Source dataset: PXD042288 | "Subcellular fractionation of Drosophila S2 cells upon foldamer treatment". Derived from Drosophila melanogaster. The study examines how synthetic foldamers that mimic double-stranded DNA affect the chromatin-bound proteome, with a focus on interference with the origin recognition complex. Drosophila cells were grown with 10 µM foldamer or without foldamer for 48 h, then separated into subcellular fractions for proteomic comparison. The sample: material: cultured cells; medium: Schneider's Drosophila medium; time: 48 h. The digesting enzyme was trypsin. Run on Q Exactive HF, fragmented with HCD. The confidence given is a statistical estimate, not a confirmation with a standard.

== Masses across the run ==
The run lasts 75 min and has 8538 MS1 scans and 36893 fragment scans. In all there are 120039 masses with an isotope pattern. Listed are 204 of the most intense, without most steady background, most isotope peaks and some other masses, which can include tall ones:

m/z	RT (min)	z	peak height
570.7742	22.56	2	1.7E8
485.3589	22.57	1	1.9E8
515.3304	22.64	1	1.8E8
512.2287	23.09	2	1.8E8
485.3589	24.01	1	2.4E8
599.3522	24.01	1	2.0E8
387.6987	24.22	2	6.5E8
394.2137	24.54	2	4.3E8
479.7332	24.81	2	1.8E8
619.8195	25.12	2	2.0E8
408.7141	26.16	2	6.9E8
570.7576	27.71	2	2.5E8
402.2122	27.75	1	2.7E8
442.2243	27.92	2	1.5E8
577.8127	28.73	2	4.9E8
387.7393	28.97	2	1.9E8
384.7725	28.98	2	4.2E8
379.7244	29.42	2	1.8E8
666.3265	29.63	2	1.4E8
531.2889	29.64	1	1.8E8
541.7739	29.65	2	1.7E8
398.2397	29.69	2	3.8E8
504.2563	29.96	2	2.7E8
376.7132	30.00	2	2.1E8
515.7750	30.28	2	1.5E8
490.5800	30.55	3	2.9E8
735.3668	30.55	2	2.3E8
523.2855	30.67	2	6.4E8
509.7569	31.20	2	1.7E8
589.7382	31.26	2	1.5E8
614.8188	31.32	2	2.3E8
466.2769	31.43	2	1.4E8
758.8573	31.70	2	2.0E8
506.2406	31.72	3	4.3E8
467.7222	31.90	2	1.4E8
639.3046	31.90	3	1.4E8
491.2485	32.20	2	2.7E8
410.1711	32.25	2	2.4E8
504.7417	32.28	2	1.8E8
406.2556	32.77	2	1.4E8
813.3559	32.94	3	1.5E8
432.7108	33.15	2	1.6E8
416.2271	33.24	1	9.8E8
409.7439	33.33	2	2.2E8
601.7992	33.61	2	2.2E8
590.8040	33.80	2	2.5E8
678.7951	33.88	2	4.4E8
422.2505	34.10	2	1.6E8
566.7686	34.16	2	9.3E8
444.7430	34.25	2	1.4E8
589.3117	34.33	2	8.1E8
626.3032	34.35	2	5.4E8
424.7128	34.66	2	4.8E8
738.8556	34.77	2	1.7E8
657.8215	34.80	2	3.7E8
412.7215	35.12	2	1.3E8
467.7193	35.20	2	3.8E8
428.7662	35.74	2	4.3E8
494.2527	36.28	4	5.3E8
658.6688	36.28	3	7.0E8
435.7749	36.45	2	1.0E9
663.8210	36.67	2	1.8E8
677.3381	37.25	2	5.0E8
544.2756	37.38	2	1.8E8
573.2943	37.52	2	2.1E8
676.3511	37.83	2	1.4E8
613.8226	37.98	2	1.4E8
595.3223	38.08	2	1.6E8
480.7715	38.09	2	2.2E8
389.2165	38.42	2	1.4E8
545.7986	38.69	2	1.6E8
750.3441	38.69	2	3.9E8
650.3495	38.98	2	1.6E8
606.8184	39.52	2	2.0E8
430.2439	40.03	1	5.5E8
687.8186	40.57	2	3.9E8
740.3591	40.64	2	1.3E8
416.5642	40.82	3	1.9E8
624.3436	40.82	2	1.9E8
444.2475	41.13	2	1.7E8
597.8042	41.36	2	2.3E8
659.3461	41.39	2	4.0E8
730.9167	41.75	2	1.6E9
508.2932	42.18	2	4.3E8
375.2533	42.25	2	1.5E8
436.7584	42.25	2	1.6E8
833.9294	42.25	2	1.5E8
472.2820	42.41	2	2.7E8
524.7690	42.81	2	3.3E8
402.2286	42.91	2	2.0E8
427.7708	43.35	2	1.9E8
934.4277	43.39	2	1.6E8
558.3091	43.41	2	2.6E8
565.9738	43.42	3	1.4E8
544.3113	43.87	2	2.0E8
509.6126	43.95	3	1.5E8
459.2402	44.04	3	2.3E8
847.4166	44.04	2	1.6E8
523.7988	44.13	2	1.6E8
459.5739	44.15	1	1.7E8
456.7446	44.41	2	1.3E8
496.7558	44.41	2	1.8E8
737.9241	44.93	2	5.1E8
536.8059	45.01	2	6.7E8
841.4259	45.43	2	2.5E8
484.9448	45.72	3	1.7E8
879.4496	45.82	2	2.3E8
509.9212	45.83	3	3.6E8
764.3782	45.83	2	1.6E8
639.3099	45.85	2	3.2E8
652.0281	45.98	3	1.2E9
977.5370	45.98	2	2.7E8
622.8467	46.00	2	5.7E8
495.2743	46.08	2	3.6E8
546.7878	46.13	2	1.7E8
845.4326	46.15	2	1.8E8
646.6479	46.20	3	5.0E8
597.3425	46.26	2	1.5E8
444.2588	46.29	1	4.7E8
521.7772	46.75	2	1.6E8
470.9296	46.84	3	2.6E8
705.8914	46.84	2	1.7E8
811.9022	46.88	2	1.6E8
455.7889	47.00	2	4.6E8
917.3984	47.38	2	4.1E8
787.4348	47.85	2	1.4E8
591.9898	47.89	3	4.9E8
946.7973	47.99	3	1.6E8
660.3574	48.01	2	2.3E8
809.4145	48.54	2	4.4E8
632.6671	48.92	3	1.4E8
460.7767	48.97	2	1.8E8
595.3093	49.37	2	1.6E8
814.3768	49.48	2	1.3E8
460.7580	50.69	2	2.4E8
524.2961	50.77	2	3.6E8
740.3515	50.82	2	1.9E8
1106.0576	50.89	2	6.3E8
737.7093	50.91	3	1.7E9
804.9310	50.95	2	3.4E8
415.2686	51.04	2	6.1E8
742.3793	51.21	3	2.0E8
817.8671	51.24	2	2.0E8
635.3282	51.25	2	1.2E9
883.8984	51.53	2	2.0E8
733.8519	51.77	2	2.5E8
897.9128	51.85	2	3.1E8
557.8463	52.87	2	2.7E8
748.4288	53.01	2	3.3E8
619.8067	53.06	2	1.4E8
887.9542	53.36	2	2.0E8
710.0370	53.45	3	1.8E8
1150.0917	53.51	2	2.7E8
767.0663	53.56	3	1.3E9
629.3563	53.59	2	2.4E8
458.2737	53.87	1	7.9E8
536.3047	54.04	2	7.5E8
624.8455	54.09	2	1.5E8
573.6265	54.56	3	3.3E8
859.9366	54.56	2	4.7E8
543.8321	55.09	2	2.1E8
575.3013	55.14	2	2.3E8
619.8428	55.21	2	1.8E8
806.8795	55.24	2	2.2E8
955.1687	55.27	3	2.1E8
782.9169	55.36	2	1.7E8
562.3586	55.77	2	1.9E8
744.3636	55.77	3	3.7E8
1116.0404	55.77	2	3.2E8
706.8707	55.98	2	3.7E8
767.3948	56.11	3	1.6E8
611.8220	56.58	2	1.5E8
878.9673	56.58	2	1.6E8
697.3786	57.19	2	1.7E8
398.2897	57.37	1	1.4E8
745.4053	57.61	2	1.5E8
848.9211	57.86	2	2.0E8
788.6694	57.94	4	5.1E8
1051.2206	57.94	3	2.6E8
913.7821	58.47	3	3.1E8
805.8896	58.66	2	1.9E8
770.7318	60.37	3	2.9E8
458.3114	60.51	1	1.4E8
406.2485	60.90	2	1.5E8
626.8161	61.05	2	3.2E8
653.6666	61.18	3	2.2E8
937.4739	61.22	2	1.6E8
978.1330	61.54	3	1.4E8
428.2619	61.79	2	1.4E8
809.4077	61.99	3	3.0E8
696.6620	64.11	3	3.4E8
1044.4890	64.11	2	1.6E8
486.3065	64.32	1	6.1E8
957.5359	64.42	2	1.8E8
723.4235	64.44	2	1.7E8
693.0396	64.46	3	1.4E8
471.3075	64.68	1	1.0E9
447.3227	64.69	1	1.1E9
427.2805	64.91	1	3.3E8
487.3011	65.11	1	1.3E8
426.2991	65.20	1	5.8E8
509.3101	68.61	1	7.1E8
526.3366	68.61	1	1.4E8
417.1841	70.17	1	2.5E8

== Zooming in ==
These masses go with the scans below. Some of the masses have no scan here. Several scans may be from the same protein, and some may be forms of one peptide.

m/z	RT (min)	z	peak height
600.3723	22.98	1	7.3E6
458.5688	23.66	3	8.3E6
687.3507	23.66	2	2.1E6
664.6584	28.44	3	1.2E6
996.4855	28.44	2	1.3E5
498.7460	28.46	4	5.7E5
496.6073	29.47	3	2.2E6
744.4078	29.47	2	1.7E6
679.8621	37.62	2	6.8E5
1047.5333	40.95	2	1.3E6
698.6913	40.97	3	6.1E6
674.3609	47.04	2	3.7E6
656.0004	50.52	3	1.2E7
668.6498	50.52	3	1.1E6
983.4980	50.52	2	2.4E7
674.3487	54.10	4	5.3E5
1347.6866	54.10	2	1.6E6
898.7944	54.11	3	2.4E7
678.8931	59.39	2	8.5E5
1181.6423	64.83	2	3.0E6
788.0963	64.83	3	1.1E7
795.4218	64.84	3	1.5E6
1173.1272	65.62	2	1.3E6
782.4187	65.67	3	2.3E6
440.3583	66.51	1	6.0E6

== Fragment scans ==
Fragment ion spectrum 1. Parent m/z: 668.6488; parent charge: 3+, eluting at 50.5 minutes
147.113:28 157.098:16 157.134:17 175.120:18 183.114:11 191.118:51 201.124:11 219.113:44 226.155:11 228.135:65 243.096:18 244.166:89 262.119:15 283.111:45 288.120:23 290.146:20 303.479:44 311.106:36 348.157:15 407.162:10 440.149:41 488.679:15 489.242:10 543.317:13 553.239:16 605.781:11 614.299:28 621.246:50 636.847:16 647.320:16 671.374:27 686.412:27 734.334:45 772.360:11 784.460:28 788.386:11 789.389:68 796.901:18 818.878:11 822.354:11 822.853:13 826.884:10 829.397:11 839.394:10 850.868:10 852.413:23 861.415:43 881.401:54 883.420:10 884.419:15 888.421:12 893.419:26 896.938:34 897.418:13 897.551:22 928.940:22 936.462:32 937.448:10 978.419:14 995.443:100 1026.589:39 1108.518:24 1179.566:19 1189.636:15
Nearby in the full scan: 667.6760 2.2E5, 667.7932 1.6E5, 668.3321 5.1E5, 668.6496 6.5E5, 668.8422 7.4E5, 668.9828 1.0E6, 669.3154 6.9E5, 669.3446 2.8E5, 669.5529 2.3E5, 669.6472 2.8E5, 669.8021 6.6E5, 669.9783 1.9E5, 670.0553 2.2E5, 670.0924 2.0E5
Peptide call: FAELM(ox)SNEITQPVETIK plus a calcium ion in place of two protons (+37.947 Da), site not determined (confidence 0.40)
Protein: Fatty acid synthase (FASN1, B7Z001), if the peptide is right
Fragment ions: y_1 at 147.113; a_2 at 191.118; b_2 at 219.113; b_3 at 348.157; precursor-CH4SO 3+ at 647.320; y_6 at 686.412; y_13 2+ at 772.360; y_15-H2O 2+ at 884.419; y_15 2+ at 893.419; y_16-CH4SO 2+ at 896.938; y_16 2+ at 928.940

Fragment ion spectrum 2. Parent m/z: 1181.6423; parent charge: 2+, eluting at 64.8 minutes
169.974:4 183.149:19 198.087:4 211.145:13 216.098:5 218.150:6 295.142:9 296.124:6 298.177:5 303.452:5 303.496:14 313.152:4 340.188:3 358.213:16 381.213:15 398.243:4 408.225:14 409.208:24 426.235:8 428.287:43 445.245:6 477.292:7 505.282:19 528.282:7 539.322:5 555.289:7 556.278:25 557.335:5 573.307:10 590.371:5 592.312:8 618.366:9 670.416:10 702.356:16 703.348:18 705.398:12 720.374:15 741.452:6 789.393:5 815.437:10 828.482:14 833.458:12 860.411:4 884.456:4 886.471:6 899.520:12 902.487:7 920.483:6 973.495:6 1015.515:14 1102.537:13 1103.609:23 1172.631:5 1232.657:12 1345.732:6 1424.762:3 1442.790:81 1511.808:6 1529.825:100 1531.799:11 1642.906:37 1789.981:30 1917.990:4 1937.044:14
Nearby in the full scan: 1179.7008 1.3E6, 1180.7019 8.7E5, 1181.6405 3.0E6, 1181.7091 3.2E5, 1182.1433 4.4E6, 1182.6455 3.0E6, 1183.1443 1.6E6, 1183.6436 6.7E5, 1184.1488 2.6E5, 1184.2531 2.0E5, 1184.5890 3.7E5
Peptide call: QSPIFFISPIEGFASALEPLAK (confidence 0.99)
Protein: Fatty acid synthase (FASN1, B7Z001)
Fragment ions: internal PI-CO at 183.149; b_2-H2O at 198.087; internal PI at 211.145; b_2 at 216.098; y_2 at 218.150; b_3-H2O at 295.142; b_3-NH3 at 296.124; internal SPI at 298.177; b_3 at 313.152; internal PIE at 340.188; internal PIF at 358.213; a_4 at 398.243; b_4-H2O at 408.225; b_4-NH3 at 409.208; b_4 at 426.235; y_4 at 428.287; internal SPIF at 445.245; internal PIFF at 505.282; y_5-H2O at 539.322; b_5-H2O at 555.289; b_5-NH3 at 556.278; y_5 at 557.335; b_5 at 573.307; internal PIFFI at 618.366; y_6 at 670.416; b_6-H2O at 702.356; b_6-NH3 at 703.348; internal PIFFIS at 705.398; b_6 at 720.374; y_7 at 741.452; y_8 at 828.482; b_7 at 833.458; y_9 at 899.520; b_8-H2O at 902.487; b_8 at 920.483; y_11 at 1103.609; precursor-H2O 2+ at 1172.631; y_12 at 1232.657; y_13 at 1345.732; y_14 at 1442.790; y_15-H2O at 1511.808; y_15 at 1529.825; y_16 at 1642.906; y_17 at 1789.981; y_18 at 1937.044

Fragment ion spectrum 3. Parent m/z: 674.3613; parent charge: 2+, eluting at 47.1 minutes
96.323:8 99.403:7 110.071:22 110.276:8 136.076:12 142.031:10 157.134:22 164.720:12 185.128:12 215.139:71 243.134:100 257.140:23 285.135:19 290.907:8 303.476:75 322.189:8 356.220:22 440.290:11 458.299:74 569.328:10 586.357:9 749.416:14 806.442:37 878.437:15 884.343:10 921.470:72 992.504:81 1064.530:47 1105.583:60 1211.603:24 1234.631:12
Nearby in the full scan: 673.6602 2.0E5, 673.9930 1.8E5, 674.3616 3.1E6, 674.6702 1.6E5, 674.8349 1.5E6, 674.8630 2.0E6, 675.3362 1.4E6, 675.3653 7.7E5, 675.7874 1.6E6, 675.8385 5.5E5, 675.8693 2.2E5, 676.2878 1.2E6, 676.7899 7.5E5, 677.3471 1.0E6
Peptide call: LELADGYQPTLK (confidence 0.99)
Protein: Fatty acid synthase (FASN1, B7Z001)
Fragment ions: imm(Y) at 136.076; internal LA-CO at 157.134; internal LA at 185.128; a_2 at 215.139; b_2 at 243.134; b_3 at 356.220; y_4-H2O at 440.290; y_4 at 458.299; y_5-NH3 at 569.328; y_5 at 586.357; y_6 at 749.416; y_7 at 806.442; y_8 at 921.470; y_9 at 992.504; y_10 at 1105.583; y_11 at 1234.631

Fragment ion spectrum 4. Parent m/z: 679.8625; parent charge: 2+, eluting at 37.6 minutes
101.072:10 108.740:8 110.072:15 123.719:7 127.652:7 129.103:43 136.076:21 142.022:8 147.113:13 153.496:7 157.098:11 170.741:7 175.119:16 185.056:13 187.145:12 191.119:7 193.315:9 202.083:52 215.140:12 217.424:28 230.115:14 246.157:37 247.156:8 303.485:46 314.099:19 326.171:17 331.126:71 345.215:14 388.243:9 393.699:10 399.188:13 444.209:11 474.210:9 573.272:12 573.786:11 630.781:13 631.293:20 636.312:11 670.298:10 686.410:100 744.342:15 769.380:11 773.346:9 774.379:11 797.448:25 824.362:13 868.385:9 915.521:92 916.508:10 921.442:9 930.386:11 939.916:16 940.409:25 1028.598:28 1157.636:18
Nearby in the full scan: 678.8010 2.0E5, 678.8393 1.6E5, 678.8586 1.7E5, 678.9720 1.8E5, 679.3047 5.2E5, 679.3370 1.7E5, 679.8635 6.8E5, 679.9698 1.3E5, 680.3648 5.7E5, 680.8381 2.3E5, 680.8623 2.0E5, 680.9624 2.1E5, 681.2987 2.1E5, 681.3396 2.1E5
Peptide call: SNEITQPVETIK (confidence 0.90)
Protein: Fatty acid synthase (FASN1, B7Z001)
Fragment ions: imm(Q) at 101.072; y_1-H2O at 129.103; y_1 at 147.113; b_2-NH3 at 185.056; internal IT-CO at 187.145; b_2 at 202.083; internal IT at 215.140; internal TQ at 230.115; b_3-NH3 at 314.099; internal PVE at 326.171; b_3 at 331.126; b_4 at 444.209; y_6 at 686.410; y_7-NH3 at 797.448; y_8 at 915.521; y_9 at 1028.598; y_10 at 1157.636

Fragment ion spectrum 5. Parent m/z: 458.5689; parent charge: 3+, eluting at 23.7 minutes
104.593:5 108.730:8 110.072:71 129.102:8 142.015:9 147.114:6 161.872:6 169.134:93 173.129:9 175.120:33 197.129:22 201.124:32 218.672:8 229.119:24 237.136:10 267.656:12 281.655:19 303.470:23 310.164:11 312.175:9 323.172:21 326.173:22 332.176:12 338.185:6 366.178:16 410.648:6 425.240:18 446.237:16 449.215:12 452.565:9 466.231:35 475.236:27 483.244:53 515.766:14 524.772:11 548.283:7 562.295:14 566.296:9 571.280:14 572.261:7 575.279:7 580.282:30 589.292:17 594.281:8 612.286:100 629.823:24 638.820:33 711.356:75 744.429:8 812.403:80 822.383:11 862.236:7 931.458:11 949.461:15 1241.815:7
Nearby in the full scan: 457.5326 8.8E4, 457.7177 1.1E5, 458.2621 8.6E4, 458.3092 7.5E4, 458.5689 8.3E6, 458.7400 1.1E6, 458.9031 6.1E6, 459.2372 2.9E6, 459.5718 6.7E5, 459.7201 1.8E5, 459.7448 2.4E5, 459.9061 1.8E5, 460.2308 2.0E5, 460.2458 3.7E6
Peptide call: PVEVHTVEGNHR (confidence 0.99)
Protein: Fatty acid synthase (FASN1, B7Z001)
Fragment ions: imm(H) at 110.072; a_2 at 169.134; internal TV-CO at 173.129; y_1 at 175.120; b_2 at 197.129; internal TV at 201.124; internal VE at 229.119; internal VH at 237.136; b_5 2+ at 281.655; y_2 at 312.175; b_6-H2O 2+ at 323.172; b_3 at 326.173; b_6 2+ at 332.176; internal VHT at 338.185; internal EVH at 366.178; b_4 at 425.240; b_8 2+ at 446.237; precursor-H2O 3+ at 452.565; y_8-H2O 2+ at 466.231; y_8 2+ at 475.236; y_4 at 483.244; y_9-H2O 2+ at 515.766; y_9 2+ at 524.772; b_5 at 562.295; y_10-H2O 2+ at 580.282; y_10 2+ at 589.292; y_5-H2O at 594.281; y_5 at 612.286; y_11-H2O 2+ at 629.823; y_11 2+ at 638.820; y_6 at 711.356; y_7 at 812.403; y_8-H2O at 931.458; y_8 at 949.461

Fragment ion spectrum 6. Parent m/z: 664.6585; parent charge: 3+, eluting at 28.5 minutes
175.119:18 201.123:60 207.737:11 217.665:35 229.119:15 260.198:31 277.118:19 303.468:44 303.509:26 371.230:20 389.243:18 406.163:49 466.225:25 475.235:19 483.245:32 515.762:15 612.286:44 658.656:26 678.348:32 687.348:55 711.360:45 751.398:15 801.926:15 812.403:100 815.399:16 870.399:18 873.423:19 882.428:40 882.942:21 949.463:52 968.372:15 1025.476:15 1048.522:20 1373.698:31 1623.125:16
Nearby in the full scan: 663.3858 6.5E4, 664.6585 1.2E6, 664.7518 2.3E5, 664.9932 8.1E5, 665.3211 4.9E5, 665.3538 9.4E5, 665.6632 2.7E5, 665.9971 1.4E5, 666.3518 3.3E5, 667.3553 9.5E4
Against scan 5, this peptide measures about 618.27 Da heavier. Shared peaks include scan 5's y_1, y_4, y_5, y_6, y_7, y_8 and y_8 2+. Moved by the same mass: that scan's b_2 to 815.399 (b_7 here).
Peptide call: EVC[+58.0055]TKPVEVHTVEGNHR (confidence 0.90)
Protein: Fatty acid synthase (FASN1, B7Z001)
Fragment ions: y_1 at 175.119; a_2 at 201.123; b_2 at 229.119; y_8 2+ at 475.235; y_4 at 483.245; y_9-H2O 2+ at 515.762; y_5 at 612.286; precursor-H2O 3+ at 658.656; y_12-H2O 2+ at 678.348; y_12 2+ at 687.348; y_6 at 711.360; y_13 2+ at 751.398; y_14 2+ at 801.926; y_7 at 812.403; b_7 at 815.399; y_15-H2O 2+ at 873.423; y_15 2+ at 882.428; y_8 at 949.463; y_9 at 1048.522; y_12 at 1373.698

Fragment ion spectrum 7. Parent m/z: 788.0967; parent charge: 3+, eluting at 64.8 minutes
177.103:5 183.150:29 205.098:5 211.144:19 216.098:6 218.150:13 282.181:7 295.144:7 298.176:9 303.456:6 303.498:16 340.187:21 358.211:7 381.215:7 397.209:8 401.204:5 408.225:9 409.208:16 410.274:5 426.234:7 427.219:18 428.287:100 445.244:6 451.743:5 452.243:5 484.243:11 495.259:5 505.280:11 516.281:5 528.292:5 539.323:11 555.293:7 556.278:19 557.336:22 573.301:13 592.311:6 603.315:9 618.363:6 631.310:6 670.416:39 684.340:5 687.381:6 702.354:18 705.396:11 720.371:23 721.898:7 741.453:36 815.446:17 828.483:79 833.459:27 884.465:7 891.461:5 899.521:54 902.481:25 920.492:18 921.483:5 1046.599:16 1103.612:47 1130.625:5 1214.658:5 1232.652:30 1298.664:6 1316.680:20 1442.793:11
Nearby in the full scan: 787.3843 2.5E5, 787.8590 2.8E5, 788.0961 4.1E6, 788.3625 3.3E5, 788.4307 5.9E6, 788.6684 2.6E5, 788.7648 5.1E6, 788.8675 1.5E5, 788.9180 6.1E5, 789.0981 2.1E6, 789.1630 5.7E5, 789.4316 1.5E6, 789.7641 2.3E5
The same neutral mass as scan 2, in a different charge state and at about the same time. Recurring here: scan 2's y_5, y_6, y_7, y_8, y_9, y_11, y_12 and y_14.
Peptide call: QSPIFFISPIEGFASALEPLAK (confidence 0.99)
Protein: Fatty acid synthase (FASN1, B7Z001)
Fragment ions: internal GF-CO at 177.103; internal PI-CO at 183.150; internal GF at 205.098; internal PI at 211.144; b_2 at 216.098; y_2 at 218.150; internal PLA at 282.181; b_3-H2O at 295.144; internal SPI at 298.176; internal PIE at 340.187; internal PIF at 358.211; internal PIEG at 397.209; internal SALE at 401.204; b_4-H2O at 408.225; b_4-NH3 at 409.208; y_4-H2O at 410.274; b_4 at 426.234; internal SPIE at 427.219; y_4 at 428.287; internal SPIF at 445.244; internal FFIS at 495.259; internal PIFF at 505.280; y_5-H2O at 539.323; b_5-H2O at 555.293; b_5-NH3 at 556.278; y_5 at 557.336; b_5 at 573.301; internal PIFFI at 618.363; y_6 at 670.416; b_6-H2O at 702.354; internal PIFFIS at 705.396; b_6 at 720.371; y_14 2+ at 721.898; y_7 at 741.453; b_7-H2O at 815.446; y_8 at 828.483; b_7 at 833.459; y_9 at 899.521; b_8-H2O at 902.481; b_8 at 920.492; y_10 at 1046.599; y_11 at 1103.612; b_10 at 1130.625; y_12 at 1232.652; b_12 at 1316.680; y_14 at 1442.793

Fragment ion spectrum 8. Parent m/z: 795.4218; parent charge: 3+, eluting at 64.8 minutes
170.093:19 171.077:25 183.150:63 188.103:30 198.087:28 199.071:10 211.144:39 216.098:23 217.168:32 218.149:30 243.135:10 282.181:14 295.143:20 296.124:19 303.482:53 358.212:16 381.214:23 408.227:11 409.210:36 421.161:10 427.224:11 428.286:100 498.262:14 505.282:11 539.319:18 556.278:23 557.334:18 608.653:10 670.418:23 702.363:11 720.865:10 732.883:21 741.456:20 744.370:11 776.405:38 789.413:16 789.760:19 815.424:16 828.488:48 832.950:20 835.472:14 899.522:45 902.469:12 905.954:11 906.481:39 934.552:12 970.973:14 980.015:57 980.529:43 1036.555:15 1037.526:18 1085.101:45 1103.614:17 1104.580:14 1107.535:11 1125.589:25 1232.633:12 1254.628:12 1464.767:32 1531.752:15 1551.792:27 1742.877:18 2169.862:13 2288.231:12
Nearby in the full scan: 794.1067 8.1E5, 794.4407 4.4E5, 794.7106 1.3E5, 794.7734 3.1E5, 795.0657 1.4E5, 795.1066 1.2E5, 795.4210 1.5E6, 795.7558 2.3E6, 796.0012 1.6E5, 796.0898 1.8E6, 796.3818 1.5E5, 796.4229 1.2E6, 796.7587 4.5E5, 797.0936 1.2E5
Compared with scan 2, the neutral mass is about 21.97 Da heavier. The peaks in common include that scan's y_2, y_4, y_5, y_6, y_7, y_8, y_9 and y_11. Shifted by that mass: scan 2's y_12 to 1254.628, y_14 to 1464.767, y_15 to 1551.792.
Peptide call: QSPIFFISPIEGFASALEPLAK, carrying a sodium ion in place of a proton (+21.982 Da) at an undetermined site (confidence 0.90)
Protein: Fatty acid synthase (FASN1, B7Z001)
Fragment ions: internal PI-CO at 183.150; a_2 at 188.103; b_2-H2O at 198.087; b_2-NH3 at 199.071; internal PI at 211.144; b_2 at 216.098; y_2 at 218.149; internal LE at 243.135; internal PLA at 282.181; b_3-H2O at 295.143; b_3-NH3 at 296.124; internal PIF at 358.212; b_4-H2O at 408.227; b_4-NH3 at 409.210; y_4 at 428.286; internal PIFF at 505.282; y_5-H2O at 539.319; b_5-NH3 at 556.278; y_5 at 557.334; y_6 at 670.418; b_6-H2O at 702.363; y_14 2+ at 732.883; y_7 at 741.456; y_15 2+ at 776.405; precursor-H2O 3+ at 789.413; precursor-NH3 3+ at 789.760; y_8 at 828.488; y_16 2+ at 832.950; y_9 at 899.522; b_8-H2O at 902.469; y_17 2+ at 906.481; y_18 2+ at 980.015; y_19 2+ at 1036.555; y_20 2+ at 1085.101; y_11 at 1103.614; y_12 at 1254.628; y_14 at 1464.767; y_15 at 1551.792

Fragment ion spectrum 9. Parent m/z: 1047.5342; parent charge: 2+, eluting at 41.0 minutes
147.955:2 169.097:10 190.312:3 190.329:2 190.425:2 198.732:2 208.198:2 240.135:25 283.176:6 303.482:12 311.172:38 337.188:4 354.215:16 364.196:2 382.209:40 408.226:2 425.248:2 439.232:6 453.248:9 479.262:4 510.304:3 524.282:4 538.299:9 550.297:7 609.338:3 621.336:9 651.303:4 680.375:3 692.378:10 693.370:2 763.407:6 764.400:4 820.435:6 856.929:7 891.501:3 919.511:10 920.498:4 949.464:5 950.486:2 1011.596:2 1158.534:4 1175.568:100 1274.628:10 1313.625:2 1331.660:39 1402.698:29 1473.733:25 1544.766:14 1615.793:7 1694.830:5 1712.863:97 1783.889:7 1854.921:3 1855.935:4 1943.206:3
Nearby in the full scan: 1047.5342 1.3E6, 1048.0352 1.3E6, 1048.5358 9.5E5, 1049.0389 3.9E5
Peptide call: PAAAAPAAAAGVPEANITSGGSSR (confidence 0.99)
Protein: Fatty acid synthase (FASN1, B7Z001)
Fragment ions: b_2 at 169.097; b_3 at 240.135; a_4 at 283.176; b_4 at 311.172; a_5 at 354.215; b_5-H2O at 364.196; b_5 at 382.209; internal PAAAAG at 439.232; b_6 at 479.262; b_7 at 550.297; b_8 at 621.336; y_7 at 651.303; b_9 at 692.378; b_10 at 763.407; y_8 at 764.400; b_11 at 820.435; y_19 2+ at 856.929; a_12 at 891.501; b_12 at 919.511; y_10 at 949.464; y_12-NH3 at 1158.534; y_12 at 1175.568; y_13 at 1274.628; b_16-NH3 at 1313.625; y_14 at 1331.660; y_15 at 1402.698; y_16 at 1473.733; y_17 at 1544.766; y_18 at 1615.793; y_19-H2O at 1694.830; y_19 at 1712.863; y_20 at 1783.889; y_21 at 1854.921; y_21 iso1 at 1855.935

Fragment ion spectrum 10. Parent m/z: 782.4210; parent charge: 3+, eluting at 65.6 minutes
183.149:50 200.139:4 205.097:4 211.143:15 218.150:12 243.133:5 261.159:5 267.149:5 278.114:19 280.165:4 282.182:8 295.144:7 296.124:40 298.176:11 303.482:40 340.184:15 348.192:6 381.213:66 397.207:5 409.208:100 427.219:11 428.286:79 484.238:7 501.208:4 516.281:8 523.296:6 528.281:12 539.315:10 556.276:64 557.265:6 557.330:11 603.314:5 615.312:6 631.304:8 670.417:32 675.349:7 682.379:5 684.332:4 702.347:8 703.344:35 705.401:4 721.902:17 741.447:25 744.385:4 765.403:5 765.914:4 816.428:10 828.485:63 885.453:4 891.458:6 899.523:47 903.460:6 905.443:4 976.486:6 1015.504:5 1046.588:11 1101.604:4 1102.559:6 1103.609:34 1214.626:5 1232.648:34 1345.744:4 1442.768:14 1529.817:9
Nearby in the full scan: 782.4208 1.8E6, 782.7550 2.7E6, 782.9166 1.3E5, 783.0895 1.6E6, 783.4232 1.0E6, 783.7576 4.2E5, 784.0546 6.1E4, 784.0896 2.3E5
Relative to scan 7, the neutral mass is about 17.03 Da lighter. Shared peaks include scan 7's y_6, y_7, y_8, y_9, y_10, y_11, y_12 and y_14 2+. Moved by the same mass: that scan's b_4 to 409.208, b_5 to 556.276, b_6 to 703.344, b_7 to 816.428, b_8 to 903.460.
Peptide call: (pyro)-QSPIFFISPIEGFASALEPLAK (confidence 0.99)
Protein: Fatty acid synthase (FASN1, B7Z001)
Fragment ions: internal PI-CO at 183.149; y_2-H2O at 200.139; internal GF at 205.097; internal PI at 211.143; y_2 at 218.150; internal IE at 243.133; internal IF at 261.159; internal FF-CO at 267.149; b_3-H2O at 278.114; internal SPI-H2O at 280.165; internal PLA at 282.182; internal FF at 295.144; b_3 at 296.124; internal SPI at 298.176; internal PIE at 340.184; internal FIS at 348.192; a_4 at 381.213; internal PIEG at 397.207; b_4 at 409.208; internal SPIE at 427.219; y_4 at 428.286; a_5 at 528.281; y_5-H2O at 539.315; b_5 at 556.276; y_5 at 557.330; internal PIEGFA at 615.312; y_6 at 670.417; a_6 at 675.349; b_6 at 703.344; internal PIFFIS at 705.401; y_14 2+ at 721.902; y_7 at 741.447; b_7 at 816.428; y_8 at 828.485; b_8-H2O at 885.453; y_9 at 899.523; b_8 at 903.460; y_10 at 1046.588; y_11 at 1103.609; y_12 at 1232.648; y_13 at 1345.744; y_15 at 1529.817

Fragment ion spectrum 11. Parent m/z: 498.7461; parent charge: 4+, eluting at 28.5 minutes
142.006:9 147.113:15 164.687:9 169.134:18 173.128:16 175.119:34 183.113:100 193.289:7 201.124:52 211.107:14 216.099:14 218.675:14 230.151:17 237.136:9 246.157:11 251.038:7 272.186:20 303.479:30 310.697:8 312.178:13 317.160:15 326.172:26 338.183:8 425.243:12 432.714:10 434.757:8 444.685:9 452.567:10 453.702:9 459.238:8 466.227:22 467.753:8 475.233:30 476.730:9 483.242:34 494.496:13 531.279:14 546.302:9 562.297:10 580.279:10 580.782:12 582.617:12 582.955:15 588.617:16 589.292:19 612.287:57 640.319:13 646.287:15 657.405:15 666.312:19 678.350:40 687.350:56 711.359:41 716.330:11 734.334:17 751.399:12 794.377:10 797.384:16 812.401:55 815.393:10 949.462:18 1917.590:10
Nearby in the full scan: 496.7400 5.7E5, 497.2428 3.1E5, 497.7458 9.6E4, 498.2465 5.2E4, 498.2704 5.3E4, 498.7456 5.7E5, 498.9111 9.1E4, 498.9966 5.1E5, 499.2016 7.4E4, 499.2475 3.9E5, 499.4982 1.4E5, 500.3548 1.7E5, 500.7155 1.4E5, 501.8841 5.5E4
Same neutral mass as scan 6, in a different charge state and at about the same time. The peaks in common include that scan's y_4, y_5, y_6, y_7, y_8, y_8 2+, y_12 2+ and y_13 2+.
Peptide call: EVC[+58.0055]TKPVEVHTVEGNHR (confidence 0.90)
Protein: Fatty acid synthase (FASN1, B7Z001)
Fragment ions: y_1 at 175.119; a_2 at 201.124; b_2-H2O at 211.107; internal TK at 230.151; internal VH at 237.136; y_2 at 312.178; y_8 3+ at 317.160; internal PVE at 326.172; internal VHT at 338.183; internal PVEV at 425.243; y_8-H2O 2+ at 466.227; y_8 2+ at 475.233; y_4 at 483.242; precursor-NH3 4+ at 494.496; internal PVEVH at 562.297; y_10-H2O 2+ at 580.279; y_10-NH3 2+ at 580.782; y_15 3+ at 588.617; y_10 2+ at 589.292; y_5 at 612.287; y_12-H2O 2+ at 678.350; y_12 2+ at 687.350; y_6 at 711.359; b_6 at 716.330; y_13 2+ at 751.399; b_7-H2O at 797.384; y_7 at 812.401; b_7 at 815.393; y_8 at 949.462

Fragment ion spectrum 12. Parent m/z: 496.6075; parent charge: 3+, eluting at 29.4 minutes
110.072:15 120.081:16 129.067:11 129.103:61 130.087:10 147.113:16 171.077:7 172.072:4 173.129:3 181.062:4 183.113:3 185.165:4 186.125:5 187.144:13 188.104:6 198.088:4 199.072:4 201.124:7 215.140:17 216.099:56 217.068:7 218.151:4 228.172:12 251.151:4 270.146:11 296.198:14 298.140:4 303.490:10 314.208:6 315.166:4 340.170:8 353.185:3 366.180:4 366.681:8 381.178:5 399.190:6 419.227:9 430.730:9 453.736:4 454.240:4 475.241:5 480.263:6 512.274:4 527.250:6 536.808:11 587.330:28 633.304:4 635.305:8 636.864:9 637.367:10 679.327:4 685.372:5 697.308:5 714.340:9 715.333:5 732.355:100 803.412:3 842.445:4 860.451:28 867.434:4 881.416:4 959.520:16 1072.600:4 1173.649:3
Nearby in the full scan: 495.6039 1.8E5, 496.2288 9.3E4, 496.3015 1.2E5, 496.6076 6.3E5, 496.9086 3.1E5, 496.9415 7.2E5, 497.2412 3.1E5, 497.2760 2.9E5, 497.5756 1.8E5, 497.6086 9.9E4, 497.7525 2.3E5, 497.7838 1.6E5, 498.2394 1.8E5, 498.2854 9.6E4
Peptide call: TNVTLVKPTDNSAK (confidence 0.99)
Protein: Fatty acid synthase (FASN1, B7Z001)
Fragment ions: y_1-H2O at 129.103; y_1-NH3 at 130.087; y_1 at 147.113; internal TL-CO at 187.144; a_2 at 188.104; b_2-H2O at 198.088; b_2-NH3 at 199.072; y_2-NH3 at 201.124; internal TL at 215.140; b_2 at 216.099; y_2 at 218.151; internal VK at 228.172; internal VTL-H2O at 296.198; b_3-NH3 at 298.140; internal VTL at 314.208; b_3 at 315.166; y_7 2+ at 366.681; b_4-NH3 at 399.190; y_4 at 419.227; y_8 2+ at 430.730; y_9 2+ at 480.263; b_5-NH3 at 512.274; y_10 2+ at 536.808; y_11 2+ at 587.330; y_6 at 635.305; y_12 2+ at 636.864; y_12 2+ iso1 at 637.367; y_13-NH3 2+ at 685.372; y_7-H2O at 714.340; y_7-NH3 at 715.333; y_7 at 732.355; y_8-H2O at 842.445; y_8 at 860.451; y_9 at 959.520; y_10 at 1072.600; y_11 at 1173.649

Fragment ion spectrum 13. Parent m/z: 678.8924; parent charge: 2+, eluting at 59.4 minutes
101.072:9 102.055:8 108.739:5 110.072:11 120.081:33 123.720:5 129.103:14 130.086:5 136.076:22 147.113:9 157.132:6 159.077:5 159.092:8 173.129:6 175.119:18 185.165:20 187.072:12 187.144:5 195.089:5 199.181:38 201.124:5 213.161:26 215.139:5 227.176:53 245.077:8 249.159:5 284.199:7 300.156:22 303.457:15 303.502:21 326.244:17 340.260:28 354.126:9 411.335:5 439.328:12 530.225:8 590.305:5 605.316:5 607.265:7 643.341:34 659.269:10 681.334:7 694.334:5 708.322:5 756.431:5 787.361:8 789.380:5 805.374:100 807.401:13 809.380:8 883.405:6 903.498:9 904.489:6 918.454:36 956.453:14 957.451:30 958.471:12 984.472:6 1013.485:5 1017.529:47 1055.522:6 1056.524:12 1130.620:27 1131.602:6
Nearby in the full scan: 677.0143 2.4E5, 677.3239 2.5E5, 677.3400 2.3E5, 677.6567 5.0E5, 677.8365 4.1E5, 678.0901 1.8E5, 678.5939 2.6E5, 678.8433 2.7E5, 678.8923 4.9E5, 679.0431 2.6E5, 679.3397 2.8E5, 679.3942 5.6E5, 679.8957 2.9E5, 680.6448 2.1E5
Peptide call: LLIVIPTW(ox)EEK (confidence 0.70)
Protein: Fatty acid synthase (FASN1, B7Z001), if the peptide is right
Fragment ions: imm(E) at 102.055; y_1-H2O at 129.103; y_1-NH3 at 130.086; y_1 at 147.113; imm(W) at 159.092; internal IV-CO at 185.165; a_2 at 199.181; internal IV at 213.161; b_2 at 227.176; internal LIV at 326.244; b_3 at 340.260; a_4 at 411.335; b_4 at 439.328; internal PTW(ox)E at 530.225; y_4 at 607.265; internal PTW(ox)EE at 659.269; y_5 at 708.322; y_6-H2O at 787.361; y_6 at 805.374; y_7 at 918.454; y_8 at 1017.529; y_9 at 1130.620

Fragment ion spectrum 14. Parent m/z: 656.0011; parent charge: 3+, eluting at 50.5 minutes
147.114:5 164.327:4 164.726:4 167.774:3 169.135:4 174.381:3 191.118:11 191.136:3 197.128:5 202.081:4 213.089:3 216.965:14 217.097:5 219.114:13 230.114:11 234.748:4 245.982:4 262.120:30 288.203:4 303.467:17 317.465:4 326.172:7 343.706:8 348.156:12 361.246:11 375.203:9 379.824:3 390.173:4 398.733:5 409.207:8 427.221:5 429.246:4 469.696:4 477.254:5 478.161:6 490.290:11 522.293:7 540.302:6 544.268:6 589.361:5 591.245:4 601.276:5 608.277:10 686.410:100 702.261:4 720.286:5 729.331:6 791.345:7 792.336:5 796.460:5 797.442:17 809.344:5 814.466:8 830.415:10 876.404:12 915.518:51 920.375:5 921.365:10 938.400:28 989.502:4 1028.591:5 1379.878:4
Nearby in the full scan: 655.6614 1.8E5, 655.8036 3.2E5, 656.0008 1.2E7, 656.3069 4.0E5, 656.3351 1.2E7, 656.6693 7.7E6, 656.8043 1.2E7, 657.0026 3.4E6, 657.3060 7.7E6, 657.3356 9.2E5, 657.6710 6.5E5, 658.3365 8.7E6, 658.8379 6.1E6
Compared with scan 4, this peptide measures about 607.27 Da heavier. The peaks in common include that scan's y_1, y_6, y_8 and y_9. Moved by the same mass: that scan's b_2 to 809.344 (b_7 here), b_3 to 938.400 (b_8 here).
Peptide call: FAELM(ox)SNEITQPVETIK (confidence 0.99)
Protein: Fatty acid synthase (FASN1, B7Z001)
Fragment ions: y_1 at 147.114; internal PV-CO at 169.135; a_2 at 191.118; internal PV at 197.128; internal SN at 202.081; b_2 at 219.114; internal TQ at 230.114; internal PVE at 326.172; y_6 2+ at 343.706; b_3 at 348.156; y_3 at 361.246; internal ELM(ox) at 390.173; y_7-H2O 2+ at 398.733; internal PVET at 427.221; internal M(ox)SNE at 478.161; y_4 at 490.290; internal PVETI at 540.302; y_5 at 589.361; b_5 at 608.277; y_6 at 686.410; b_7-H2O at 791.345; b_7-NH3 at 792.336; y_7-H2O at 796.460; y_7-NH3 at 797.442; b_7 at 809.344; y_7 at 814.466; y_8 at 915.518; b_8-H2O at 920.375; b_8-NH3 at 921.365; b_8 at 938.400; y_9 at 1028.591

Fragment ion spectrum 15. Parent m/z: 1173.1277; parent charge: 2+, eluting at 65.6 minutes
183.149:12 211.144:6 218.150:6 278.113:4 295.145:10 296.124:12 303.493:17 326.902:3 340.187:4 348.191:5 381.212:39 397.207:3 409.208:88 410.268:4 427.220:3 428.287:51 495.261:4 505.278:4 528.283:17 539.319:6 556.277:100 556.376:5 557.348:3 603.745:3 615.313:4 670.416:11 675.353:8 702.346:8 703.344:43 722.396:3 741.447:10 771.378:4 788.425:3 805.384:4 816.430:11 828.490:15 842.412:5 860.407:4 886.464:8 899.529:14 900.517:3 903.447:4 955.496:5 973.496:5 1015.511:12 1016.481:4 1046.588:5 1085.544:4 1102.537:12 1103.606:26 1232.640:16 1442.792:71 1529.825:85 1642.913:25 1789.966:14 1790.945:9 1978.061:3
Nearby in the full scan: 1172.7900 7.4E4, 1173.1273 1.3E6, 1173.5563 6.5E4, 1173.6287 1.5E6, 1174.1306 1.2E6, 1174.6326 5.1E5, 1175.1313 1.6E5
Same neutral mass as scan 10, at another charge and at about the same time. Shared peaks include scan 10's y_6, y_7, y_8, y_9, y_10, y_11, y_12 and y_15.
Peptide call: (pyro)-QSPIFFISPIEGFASALEPLAK (confidence 0.99)
Protein: Fatty acid synthase (FASN1, B7Z001)
Fragment ions: internal PI-CO at 183.149; internal PI at 211.144; y_2 at 218.150; b_3-H2O at 278.113; internal FF at 295.145; b_3 at 296.124; internal PIE at 340.187; internal FIS at 348.191; a_4 at 381.212; internal PIEG at 397.207; b_4 at 409.208; internal SPIE at 427.220; y_4 at 428.287; internal FFIS at 495.261; internal PIFF at 505.278; a_5 at 528.283; y_5-H2O at 539.319; b_5 at 556.277; internal PIEGFA at 615.313; y_6 at 670.416; a_6 at 675.353; b_6 at 703.344; y_7 at 741.447; b_7 at 816.430; y_8 at 828.490; y_9 at 899.529; y_10 at 1046.588; y_11 at 1103.606; y_12 at 1232.640; y_14 at 1442.792; y_15 at 1529.825; y_16 at 1642.913; y_17 at 1789.966

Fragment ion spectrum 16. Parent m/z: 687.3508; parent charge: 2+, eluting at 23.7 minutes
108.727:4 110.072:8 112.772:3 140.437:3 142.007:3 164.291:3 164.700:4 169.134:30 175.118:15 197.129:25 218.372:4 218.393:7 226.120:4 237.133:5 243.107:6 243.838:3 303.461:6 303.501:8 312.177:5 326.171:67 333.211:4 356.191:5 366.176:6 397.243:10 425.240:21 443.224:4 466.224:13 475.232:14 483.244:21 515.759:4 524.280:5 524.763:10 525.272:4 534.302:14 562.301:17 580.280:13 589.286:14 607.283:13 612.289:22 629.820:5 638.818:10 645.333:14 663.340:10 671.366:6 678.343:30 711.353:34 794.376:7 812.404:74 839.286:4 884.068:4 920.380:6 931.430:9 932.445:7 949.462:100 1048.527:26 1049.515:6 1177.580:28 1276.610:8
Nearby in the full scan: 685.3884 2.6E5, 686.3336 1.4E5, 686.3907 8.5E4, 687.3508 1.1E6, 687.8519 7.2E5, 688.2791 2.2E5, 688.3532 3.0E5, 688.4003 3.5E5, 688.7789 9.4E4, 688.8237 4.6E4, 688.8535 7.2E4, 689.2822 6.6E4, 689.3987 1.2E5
Same neutral mass as scan 5, at another charge and at about the same time. Shared peaks include scan 5's y_5, y_6, y_7, y_8, y_8 2+, y_9 2+, y_10 2+ and y_11 2+.
Peptide call: PVEVHTVEGNHR (confidence 0.99)
Protein: Fatty acid synthase (FASN1, B7Z001)
Fragment ions: imm(H) at 110.072; a_2 at 169.134; y_1 at 175.118; b_2 at 197.129; internal VH at 237.133; y_2 at 312.177; b_3 at 326.171; internal EVH at 366.176; a_4 at 397.243; b_4 at 425.240; y_4-NH3 at 466.224; y_8 2+ at 475.232; y_4 at 483.244; y_9-H2O 2+ at 515.759; y_9 2+ at 524.763; a_5 at 534.302; b_5 at 562.301; y_10-H2O 2+ at 580.280; y_10 2+ at 589.286; y_5 at 612.289; y_11-H2O 2+ at 629.820; y_11 2+ at 638.818; b_6-H2O at 645.333; b_6 at 663.340; precursor-H2O 2+ at 678.343; y_6 at 711.353; y_7-H2O at 794.376; y_7 at 812.404; y_8-NH3 at 932.445; y_8 at 949.462; y_9 at 1048.527; y_10 at 1177.580

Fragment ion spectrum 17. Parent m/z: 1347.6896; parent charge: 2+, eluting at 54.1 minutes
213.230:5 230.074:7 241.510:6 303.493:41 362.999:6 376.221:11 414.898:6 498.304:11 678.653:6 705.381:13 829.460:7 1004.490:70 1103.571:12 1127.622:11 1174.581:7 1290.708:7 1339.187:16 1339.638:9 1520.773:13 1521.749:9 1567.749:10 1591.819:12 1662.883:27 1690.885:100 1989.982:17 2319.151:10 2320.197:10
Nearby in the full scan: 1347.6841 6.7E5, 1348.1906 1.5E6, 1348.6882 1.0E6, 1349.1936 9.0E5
Peptide call: RLEVPAYGLQYTEAVPSDSLESAAK (confidence 0.90)
Protein: Fatty acid synthase (FASN1, B7Z001)
Fragment ions: y_4 at 376.221; b_4 at 498.304; y_7 at 705.381; b_7 at 829.460; y_10 at 1004.490; y_11 at 1103.571; b_10 at 1127.622; y_12 at 1174.581; precursor-NH3 2+ at 1339.187; b_13 at 1520.773; y_15 at 1567.749; b_14 at 1591.819; a_15 at 1662.883; b_15 at 1690.885; b_18 at 1989.982; b_21 at 2319.151

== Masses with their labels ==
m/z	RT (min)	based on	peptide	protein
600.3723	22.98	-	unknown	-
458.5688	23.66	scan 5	PVEVHTVEGNHR	FASN1
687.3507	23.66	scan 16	PVEVHTVEGNHR	FASN1
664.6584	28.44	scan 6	EVC[+58.0055]TKPVEVHTVEGNHR	FASN1
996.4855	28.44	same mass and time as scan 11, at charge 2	EVC[+58.0055]TKPVEVHTVEGNHR	FASN1
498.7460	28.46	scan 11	EVC[+58.0055]TKPVEVHTVEGNHR	FASN1
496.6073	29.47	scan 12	TNVTLVKPTDNSAK	FASN1
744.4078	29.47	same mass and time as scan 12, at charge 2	TNVTLVKPTDNSAK	FASN1
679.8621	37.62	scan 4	SNEITQPVETIK	FASN1
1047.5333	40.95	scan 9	PAAAAPAAAAGVPEANITSGGSSR	FASN1
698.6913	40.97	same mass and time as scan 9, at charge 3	PAAAAPAAAAGVPEANITSGGSSR	FASN1
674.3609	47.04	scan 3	LELADGYQPTLK	FASN1
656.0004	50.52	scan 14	FAELM(ox)SNEITQPVETIK	FASN1
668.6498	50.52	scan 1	FAELM(ox)SNEITQPVETIK + a calcium ion in place of two protons (+37.947 Da) (site open) (only a guess)	FASN1, if the peptide is right
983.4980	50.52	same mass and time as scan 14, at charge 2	FAELM(ox)SNEITQPVETIK	FASN1
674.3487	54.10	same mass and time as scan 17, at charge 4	RLEVPAYGLQYTEAVPSDSLESAAK	FASN1
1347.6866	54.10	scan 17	RLEVPAYGLQYTEAVPSDSLESAAK	FASN1
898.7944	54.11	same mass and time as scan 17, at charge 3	RLEVPAYGLQYTEAVPSDSLESAAK	FASN1
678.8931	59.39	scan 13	LLIVIPTW(ox)EEK (uncertain)	FASN1, if the peptide is right
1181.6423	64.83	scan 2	QSPIFFISPIEGFASALEPLAK	FASN1
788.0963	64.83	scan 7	QSPIFFISPIEGFASALEPLAK	FASN1
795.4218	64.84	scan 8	QSPIFFISPIEGFASALEPLAK plus a sodium ion in place of a proton (+21.982 Da), site not determined	FASN1
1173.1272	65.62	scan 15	(pyro)-QSPIFFISPIEGFASALEPLAK	FASN1
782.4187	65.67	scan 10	(pyro)-QSPIFFISPIEGFASALEPLAK	FASN1
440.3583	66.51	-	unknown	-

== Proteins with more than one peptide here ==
- Scans 2, 3, 4, 5, 6, 7, 8, 9, 10, 11, 12, 14, 15, 16 and 17: 9 peptides of Fatty acid synthase (FASN1, B7Z001). These scans cover residues 2225-2248, 2284-2330, 2441-2457, 2467-2478, 2481-2494 and 2503-2519 of its 2540 residues. Scans 1 and 13 may belong here too.